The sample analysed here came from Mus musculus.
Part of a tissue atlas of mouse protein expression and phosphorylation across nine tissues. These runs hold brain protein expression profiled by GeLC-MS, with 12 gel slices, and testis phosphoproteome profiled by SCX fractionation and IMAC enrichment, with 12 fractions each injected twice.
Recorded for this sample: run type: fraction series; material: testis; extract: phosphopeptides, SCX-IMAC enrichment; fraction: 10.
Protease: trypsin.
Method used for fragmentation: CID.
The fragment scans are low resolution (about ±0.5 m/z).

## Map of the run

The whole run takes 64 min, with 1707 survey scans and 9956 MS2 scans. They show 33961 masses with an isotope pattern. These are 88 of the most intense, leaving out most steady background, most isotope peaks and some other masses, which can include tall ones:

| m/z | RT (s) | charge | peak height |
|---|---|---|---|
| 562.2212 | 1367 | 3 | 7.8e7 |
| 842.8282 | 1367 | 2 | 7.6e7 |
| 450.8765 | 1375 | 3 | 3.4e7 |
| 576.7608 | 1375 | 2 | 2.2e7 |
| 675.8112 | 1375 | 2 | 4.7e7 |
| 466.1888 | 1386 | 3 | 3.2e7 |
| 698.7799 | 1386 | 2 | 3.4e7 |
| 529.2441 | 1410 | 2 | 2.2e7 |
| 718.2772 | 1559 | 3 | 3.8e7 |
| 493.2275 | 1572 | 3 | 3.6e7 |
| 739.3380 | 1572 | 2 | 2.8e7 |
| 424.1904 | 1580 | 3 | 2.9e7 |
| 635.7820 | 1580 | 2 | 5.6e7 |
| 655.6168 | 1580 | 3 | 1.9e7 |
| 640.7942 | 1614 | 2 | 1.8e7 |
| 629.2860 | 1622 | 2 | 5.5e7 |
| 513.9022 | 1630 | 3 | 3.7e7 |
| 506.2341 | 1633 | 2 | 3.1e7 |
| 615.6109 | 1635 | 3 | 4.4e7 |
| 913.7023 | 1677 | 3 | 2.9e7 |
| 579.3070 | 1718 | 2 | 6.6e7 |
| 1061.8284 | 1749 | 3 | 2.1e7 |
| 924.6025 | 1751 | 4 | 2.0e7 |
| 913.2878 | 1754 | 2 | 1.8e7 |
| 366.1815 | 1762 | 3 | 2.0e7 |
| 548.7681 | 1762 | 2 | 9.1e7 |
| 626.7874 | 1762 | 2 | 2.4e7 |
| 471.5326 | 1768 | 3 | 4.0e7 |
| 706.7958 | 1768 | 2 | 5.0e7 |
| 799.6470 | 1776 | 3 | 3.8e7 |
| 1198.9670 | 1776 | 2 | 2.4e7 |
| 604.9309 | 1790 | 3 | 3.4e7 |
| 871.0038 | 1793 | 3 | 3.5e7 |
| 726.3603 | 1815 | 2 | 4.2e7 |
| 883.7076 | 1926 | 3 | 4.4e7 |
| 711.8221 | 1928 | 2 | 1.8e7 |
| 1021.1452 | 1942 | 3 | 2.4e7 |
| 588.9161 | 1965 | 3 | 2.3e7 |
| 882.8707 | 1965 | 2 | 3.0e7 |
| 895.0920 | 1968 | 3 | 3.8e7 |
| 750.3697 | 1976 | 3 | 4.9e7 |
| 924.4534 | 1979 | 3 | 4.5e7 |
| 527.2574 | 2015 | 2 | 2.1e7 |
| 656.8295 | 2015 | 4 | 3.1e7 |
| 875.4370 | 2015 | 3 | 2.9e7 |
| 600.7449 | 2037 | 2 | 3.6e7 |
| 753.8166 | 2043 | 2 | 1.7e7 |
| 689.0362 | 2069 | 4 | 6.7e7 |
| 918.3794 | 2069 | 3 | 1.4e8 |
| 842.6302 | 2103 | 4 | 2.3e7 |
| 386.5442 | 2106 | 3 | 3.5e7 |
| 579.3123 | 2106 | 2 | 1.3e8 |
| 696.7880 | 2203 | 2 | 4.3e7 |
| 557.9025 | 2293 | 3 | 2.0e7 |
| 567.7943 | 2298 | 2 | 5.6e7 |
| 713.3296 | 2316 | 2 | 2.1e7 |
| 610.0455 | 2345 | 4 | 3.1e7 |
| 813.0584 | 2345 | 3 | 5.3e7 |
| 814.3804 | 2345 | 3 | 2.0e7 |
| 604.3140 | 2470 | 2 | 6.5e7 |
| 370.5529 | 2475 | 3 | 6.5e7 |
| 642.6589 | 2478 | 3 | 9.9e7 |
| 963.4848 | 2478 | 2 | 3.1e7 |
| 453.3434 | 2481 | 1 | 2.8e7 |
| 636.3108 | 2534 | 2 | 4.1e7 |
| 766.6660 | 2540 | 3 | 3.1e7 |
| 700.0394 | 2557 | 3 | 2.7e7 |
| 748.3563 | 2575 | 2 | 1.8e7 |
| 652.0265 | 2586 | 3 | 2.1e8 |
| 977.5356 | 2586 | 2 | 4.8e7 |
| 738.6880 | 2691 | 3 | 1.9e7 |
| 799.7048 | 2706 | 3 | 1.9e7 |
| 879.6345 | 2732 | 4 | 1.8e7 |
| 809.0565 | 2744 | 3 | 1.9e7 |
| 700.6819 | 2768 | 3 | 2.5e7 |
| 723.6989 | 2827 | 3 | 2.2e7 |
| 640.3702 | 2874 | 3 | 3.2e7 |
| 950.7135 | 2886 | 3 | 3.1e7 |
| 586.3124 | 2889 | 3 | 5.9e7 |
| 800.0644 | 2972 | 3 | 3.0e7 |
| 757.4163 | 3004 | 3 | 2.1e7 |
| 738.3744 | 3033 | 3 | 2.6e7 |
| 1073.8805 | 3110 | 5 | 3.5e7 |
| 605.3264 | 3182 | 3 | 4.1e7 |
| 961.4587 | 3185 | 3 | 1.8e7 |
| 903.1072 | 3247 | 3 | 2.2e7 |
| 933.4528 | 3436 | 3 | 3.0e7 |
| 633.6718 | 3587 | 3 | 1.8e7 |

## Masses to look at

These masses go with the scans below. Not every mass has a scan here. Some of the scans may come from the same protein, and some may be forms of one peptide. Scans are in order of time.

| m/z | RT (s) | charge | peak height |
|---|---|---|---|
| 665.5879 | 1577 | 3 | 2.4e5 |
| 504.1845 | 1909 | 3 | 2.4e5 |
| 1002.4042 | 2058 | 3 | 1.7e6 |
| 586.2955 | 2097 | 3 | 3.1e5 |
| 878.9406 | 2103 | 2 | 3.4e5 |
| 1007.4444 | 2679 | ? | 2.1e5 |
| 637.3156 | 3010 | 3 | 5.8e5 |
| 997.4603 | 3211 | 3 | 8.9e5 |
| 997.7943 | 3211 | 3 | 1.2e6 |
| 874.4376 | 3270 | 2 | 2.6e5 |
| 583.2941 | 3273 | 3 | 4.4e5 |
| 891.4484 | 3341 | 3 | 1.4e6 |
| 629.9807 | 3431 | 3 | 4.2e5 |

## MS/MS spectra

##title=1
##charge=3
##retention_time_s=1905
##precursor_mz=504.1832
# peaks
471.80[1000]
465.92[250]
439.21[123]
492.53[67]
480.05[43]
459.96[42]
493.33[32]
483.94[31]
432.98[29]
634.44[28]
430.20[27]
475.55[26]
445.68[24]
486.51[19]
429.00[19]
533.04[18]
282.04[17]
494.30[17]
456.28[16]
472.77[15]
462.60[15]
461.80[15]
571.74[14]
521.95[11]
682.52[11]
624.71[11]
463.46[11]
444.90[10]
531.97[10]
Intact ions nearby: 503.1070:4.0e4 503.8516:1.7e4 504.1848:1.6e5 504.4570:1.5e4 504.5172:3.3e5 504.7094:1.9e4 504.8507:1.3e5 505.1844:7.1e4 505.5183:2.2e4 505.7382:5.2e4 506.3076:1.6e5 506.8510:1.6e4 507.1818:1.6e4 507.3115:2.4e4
Explained peaks: no ion series assigned
Sequence: unassigned

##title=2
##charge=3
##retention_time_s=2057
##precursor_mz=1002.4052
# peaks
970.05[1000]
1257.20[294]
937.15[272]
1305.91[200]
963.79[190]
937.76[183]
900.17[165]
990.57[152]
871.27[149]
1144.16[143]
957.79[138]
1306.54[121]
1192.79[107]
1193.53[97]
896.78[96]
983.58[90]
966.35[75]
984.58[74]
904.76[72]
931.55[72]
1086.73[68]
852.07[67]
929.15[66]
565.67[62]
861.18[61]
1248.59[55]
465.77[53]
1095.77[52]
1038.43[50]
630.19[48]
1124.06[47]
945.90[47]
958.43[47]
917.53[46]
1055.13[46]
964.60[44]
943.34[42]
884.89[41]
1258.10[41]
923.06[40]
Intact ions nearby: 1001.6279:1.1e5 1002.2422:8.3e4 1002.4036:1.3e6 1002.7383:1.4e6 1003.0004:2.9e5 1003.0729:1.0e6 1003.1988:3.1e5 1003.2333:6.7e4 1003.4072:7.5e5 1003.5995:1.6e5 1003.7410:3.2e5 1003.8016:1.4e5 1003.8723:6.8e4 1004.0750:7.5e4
Explained peaks: y8²⁺ (465.77); y16²⁺ (966.35); y20²⁺ (1192.79); y22²⁺ (1305.91); y22³⁺ (871.27); y25³⁺ (983.58); y16-H3PO4²⁺ (917.53); y19-H3PO4²⁺ (1095.77); y21-H2O²⁺ (1248.59); y22-H3PO4²⁺ (1257.20); y23³⁺ or y15-H2O²⁺ (900.17); y16-H2O²⁺ or y16-NH3²⁺ (957.79); y20-H3PO4²⁺ or y19²⁺ (1144.16); prec-H3PO4³⁺ (970.05)
Sequence: GYSSPEPDIQDS[+79.9663]S[+79.9663]GS[+79.9663]EAQSVKPSTRR
Reliability: 15%
Other possibilities: GYSSPEPDIQDSSGS[+79.9663]EAQS[+79.9663]VKPS[+79.9663]TRR, probability 5%; GYSSPEPDIQDS[+79.9663]S[+79.9663]GSEAQS[+79.9663]VKPSTRR, probability 5%; GYSSPEPDIQDS[+79.9663]S[+79.9663]GSEAQSVKPS[+79.9663]TRR, probability 5%
Localization is not certain.
Protein: Oxysterol-binding protein-related protein 8 (Osbpl8, B9EJ86), if the peptide is right

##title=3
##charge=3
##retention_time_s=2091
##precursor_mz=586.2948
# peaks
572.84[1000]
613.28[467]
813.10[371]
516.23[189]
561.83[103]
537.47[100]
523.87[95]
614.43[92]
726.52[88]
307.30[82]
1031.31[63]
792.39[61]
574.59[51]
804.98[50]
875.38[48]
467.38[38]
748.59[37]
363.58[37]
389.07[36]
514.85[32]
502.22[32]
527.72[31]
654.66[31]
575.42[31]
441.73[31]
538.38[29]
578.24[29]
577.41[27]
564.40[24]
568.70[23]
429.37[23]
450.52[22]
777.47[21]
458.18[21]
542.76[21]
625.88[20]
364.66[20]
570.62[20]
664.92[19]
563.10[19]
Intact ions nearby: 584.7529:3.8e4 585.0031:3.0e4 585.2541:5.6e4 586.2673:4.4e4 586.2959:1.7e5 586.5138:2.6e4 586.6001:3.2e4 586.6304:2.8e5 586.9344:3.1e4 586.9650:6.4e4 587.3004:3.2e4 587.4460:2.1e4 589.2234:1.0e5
Explained peaks: y5 (516.23); y6 (613.28); y6²⁺ (307.30); y7 (726.52); y9²⁺ (441.73); b9 (875.38); b11 (1031.31); b12²⁺ (572.84); b9-H3PO4²⁺ (389.07); b11-H3PO4²⁺ (467.38); b12-H3PO4²⁺ (523.87); y6 iso1 (614.43)
Sequence: RGAPSS[+79.9663]PAAGVLPSPQGK
Reliability: 70%
Other possibilities: RGAPS[+79.9663]SPAAGVLPSPQGK, probability 20%
Localization is not certain.
Protein: Nucleoporin NUP188 (Nup188, Q6ZQH8)

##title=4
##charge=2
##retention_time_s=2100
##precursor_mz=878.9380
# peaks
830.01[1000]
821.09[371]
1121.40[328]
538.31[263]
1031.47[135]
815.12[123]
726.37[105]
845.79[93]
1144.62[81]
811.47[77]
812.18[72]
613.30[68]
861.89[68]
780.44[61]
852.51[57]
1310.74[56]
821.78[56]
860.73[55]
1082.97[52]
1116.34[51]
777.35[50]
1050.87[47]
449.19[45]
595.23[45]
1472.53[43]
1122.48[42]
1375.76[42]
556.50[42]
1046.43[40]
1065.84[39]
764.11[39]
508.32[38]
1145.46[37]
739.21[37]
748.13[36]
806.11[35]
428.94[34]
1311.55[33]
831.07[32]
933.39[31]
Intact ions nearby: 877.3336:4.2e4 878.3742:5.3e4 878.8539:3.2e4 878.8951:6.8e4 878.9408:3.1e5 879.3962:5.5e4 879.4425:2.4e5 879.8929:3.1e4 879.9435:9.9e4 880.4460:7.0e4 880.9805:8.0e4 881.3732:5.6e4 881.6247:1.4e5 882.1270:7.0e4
Explained peaks: y6 (613.30); y7 (726.37); y12 (1121.40); y14 (1375.76); y15 (1472.53); b11 (1031.47); b12 (1144.62); y6-H2O (595.23); b6-H3PO4 (538.31); b9-H3PO4 (777.35); b11-H3PO4 (933.39); b12-H3PO4 (1046.43); b14-H2O (1310.74); prec-H3PO4²⁺ (830.01); y12 iso1 (1122.48); b12 iso1 (1145.46)
Sequence: RGAPSS[+79.9663]PAAGVLPSPQGK
Reliability: 75%
Other possibilities: RGAPS[+79.9663]SPAAGVLPSPQGK, probability 15%
Localization is not certain.
Protein: Nucleoporin NUP188 (Nup188, Q6ZQH8)

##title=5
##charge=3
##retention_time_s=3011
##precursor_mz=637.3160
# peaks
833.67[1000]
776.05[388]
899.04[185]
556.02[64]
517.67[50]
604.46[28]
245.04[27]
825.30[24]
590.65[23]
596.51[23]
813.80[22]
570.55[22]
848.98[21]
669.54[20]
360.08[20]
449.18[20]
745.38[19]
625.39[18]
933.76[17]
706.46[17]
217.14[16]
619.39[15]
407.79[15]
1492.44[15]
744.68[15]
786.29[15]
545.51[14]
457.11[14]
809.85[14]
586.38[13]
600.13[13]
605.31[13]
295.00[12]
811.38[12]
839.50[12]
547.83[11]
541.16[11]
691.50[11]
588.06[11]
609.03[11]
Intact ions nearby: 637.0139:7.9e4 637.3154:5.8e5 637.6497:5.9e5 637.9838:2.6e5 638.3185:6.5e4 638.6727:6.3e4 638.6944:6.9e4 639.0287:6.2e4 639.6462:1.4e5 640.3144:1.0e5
Explained peaks: y13²⁺ (776.05); y13³⁺ (517.67); y14²⁺ (833.67); y14³⁺ (556.02); y15²⁺ (899.04); b2 (245.04); y10-H2O²⁺ (596.51)
Sequence: IMDPDEQLETLHEALR
Reliability: 99%
Other possibilities: none
Protein: N-chimaerin (Chn1, Q91V57)

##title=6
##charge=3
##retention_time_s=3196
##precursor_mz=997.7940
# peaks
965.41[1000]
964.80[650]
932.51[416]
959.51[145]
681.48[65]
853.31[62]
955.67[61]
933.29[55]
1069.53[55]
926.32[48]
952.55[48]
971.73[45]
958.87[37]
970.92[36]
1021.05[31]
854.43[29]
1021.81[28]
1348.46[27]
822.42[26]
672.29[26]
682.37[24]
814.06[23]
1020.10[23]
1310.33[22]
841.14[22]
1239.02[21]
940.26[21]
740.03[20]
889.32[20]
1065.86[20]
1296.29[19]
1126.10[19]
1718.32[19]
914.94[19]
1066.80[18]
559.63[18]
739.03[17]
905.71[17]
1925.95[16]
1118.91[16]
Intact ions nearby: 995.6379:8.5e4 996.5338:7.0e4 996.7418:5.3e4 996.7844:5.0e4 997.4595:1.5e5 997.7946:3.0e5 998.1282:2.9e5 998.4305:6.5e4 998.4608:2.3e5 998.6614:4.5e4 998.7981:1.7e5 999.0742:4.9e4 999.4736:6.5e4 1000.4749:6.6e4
Explained peaks: y12²⁺ (681.48); y14²⁺ (822.42); y17²⁺ (1020.10); y18²⁺ (1069.53); y21²⁺ (1239.02); b7 (853.31); b8 (952.55); y12-H2O²⁺ (672.29); y17-H3PO4²⁺ (970.92); prec-H3PO4³⁺ (964.80); b7 iso1 (854.43)
Sequence: RLEDLLIVIS[+79.9663]DS[+79.9663]DGEETKEENGLQK with an M+1 precursor
Reliability: 75%
Other possibilities: RLEDLLIVIS[+79.9663]DSDGEET[+79.9663]KEENGLQK with an M+1 precursor, probability 15%
Localization is not certain.
Protein: BRCA1-A complex subunit RAP80 (Uimc1, Q5U5Q9)

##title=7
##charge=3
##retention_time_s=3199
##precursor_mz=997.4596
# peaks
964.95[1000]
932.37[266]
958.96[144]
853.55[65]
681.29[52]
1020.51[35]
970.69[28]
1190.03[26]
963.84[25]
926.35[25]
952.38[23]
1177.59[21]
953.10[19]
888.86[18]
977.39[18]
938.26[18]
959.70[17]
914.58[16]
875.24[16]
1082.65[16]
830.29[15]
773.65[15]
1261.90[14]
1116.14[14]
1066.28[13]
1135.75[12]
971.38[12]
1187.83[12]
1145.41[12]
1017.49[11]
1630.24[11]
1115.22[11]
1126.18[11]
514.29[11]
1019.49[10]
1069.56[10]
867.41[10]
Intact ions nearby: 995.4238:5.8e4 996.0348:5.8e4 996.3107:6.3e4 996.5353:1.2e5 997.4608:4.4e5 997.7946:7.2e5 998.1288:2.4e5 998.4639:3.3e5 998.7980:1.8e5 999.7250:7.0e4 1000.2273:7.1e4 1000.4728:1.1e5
Explained peaks: y12²⁺ (681.29); b7 (853.55); b8 (952.38); y17-H3PO4²⁺ (970.69); y21-H3PO4²⁺ (1190.03); prec-H3PO4³⁺ (964.95)
Sequence: RLEDLLIVIS[+79.9663]DS[+79.9663]DGEETKEENGLQK
Reliability: 80%
Other possibilities: RLEDLLIVIS[+79.9663]DSDGEET[+79.9663]KEENGLQK, probability 5%
Localization is not certain.
Protein: BRCA1-A complex subunit RAP80 (Uimc1, Q5U5Q9)

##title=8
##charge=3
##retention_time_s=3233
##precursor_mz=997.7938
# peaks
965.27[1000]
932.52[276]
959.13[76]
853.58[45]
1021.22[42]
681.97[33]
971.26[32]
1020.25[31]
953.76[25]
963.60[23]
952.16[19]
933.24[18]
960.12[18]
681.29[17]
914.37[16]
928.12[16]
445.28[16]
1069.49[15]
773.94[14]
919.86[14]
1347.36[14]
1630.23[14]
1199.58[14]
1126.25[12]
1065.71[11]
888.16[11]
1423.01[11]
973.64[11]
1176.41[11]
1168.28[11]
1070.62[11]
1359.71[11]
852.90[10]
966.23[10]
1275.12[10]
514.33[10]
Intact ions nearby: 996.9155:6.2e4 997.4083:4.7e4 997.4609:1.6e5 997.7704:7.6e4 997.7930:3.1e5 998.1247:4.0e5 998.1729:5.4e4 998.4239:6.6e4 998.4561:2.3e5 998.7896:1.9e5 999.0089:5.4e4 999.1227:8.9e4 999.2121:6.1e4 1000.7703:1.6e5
Explained peaks: y16²⁺ (963.60); b7 (853.58); y17-H3PO4²⁺ (971.26); prec-H3PO4³⁺ (965.27)
Sequence: RLEDLLIVIS[+79.9663]DS[+79.9663]DGEETKEENGLQK with an M+1 precursor
Reliability: 55%
Other possibilities: RLEDLLIVISDS[+79.9663]DGEET[+79.9663]KEENGLQK with an M+1 precursor, probability 15%; RLEDLLIVIS[+79.9663]DSDGEET[+79.9663]KEENGLQK with an M+1 precursor, probability 10%; RLEDLLIVIS[+79.9663]DSDGEET[+79.9663]KEEN[+0.9840]GLQK, probability 5%
Protein: BRCA1-A complex subunit RAP80 (Uimc1, Q5U5Q9)

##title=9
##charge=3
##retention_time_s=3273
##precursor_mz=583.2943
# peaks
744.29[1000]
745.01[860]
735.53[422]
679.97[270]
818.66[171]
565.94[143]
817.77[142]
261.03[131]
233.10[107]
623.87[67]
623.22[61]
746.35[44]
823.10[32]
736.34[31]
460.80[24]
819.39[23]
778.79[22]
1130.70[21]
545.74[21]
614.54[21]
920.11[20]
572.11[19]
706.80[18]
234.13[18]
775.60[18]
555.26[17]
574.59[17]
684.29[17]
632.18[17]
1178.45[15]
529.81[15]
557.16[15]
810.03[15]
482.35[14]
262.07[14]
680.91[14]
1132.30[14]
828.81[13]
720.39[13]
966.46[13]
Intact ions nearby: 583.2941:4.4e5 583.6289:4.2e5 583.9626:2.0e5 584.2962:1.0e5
Explained peaks: y6 (819.39); y7²⁺ (460.80); y9 (1130.70); y9²⁺ (565.94); y10²⁺ (623.22); y11²⁺ (679.97); y12²⁺ (744.29); y13²⁺ (817.77); y13³⁺ (545.74); b2 (261.03); y10-H2O²⁺ (614.54); y12-H2O²⁺ (735.53); a2 (233.10)
Sequence: LFELDPLTGEWHYK
Reliability: 99%
Other possibilities: none
Protein: Oxysterol-binding protein-related protein 8 (Osbpl8, B9EJ86)

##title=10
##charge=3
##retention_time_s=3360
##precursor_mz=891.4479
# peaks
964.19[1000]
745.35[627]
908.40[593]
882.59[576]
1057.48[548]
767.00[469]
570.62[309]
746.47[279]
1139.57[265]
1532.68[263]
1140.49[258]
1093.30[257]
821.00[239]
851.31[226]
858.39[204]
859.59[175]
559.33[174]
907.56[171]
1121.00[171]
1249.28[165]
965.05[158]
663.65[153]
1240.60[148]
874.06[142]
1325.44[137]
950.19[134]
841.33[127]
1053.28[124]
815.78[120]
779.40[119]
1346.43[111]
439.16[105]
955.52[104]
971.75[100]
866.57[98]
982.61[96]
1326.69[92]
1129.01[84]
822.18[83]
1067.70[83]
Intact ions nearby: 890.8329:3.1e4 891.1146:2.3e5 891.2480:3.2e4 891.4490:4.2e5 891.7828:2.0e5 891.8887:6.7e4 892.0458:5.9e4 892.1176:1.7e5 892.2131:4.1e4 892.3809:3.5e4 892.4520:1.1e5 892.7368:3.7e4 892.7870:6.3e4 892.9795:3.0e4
Explained peaks: y4 (559.33); y5 (745.35); y6 (858.39); y9 (1139.57); y9²⁺ (570.62); y14²⁺ (882.59); y16²⁺ (982.61); b7 (779.40); b8 (908.40); b12 (1346.43); b13 (1532.68); b13²⁺ (767.00); b14²⁺ (815.78); b15²⁺ (851.31); b16²⁺ (907.56); b17²⁺ (964.19); b18²⁺ (1057.48); b19²⁺ (1121.00); b21²⁺ (1249.28); b21-NH3²⁺ or b21-H2O²⁺ (1240.60); y5 iso1 (746.47)
Sequence: LTEHQVAEPPEDWPALIWQQQR with an M+1 precursor
Reliability: 90%
Other possibilities: none
Protein: Enhancer of mRNA-decapping protein 4 (Edc4, Q3UJB9)

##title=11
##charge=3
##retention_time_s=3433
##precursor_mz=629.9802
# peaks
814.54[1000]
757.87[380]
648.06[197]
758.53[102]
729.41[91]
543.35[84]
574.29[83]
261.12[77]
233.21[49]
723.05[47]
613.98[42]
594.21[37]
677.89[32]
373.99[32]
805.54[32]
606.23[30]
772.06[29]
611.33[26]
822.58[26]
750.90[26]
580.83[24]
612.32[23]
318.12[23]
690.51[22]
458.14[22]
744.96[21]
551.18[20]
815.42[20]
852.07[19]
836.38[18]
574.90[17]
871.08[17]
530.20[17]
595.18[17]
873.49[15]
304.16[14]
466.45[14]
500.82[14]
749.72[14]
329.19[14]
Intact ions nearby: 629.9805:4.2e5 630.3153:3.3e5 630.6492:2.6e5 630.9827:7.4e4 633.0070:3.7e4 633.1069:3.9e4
Explained peaks: y9²⁺ (574.29); y10²⁺ (648.06); y11²⁺ (729.41); y12²⁺ (757.87); y13²⁺ (814.54); b2 (261.12); b3 (373.99); b5 (594.21); b10²⁺ (613.98); a2 (233.21); y13³⁺ or y4-H2O (543.35); b5 iso1 (595.18)
Sequence: FLLGYFPWDSTKEER
Reliability: 90%
Other possibilities: none

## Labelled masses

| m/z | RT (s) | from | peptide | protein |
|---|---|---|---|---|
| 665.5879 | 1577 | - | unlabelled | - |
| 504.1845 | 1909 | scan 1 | unlabelled | - |
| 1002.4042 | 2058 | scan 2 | GYSSPEPDIQDS[+79.9663]S[+79.9663]GS[+79.9663]EAQSVKPSTRR (only a guess) | Osbpl8, if the peptide is right |
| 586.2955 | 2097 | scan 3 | RGAPSS[+79.9663]PAAGVLPSPQGK (site uncertain) | Nup188 |
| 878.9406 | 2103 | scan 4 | RGAPSS[+79.9663]PAAGVLPSPQGK (site uncertain) | Nup188 |
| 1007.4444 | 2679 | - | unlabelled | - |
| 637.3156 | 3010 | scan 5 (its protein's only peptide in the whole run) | IMDPDEQLETLHEALR | Chn1 (rests on one peptide) |
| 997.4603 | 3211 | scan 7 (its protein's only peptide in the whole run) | RLEDLLIVIS[+79.9663]DS[+79.9663]DGEETKEENGLQK (site uncertain) | Uimc1 (rests on one peptide) |
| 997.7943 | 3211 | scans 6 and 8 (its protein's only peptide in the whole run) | RLEDLLIVIS[+79.9663]DS[+79.9663]DGEETKEENGLQK with an M+1 precursor (site uncertain) | Uimc1 (rests on one peptide) |
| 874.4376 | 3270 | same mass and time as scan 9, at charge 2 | LFELDPLTGEWHYK | Osbpl8 |
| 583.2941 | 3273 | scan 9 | LFELDPLTGEWHYK | Osbpl8 |
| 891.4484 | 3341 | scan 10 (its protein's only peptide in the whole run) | LTEHQVAEPPEDWPALIWQQQR with an M+1 precursor | Edc4 (rests on one peptide) |
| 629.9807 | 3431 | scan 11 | FLLGYFPWDSTKEER | - |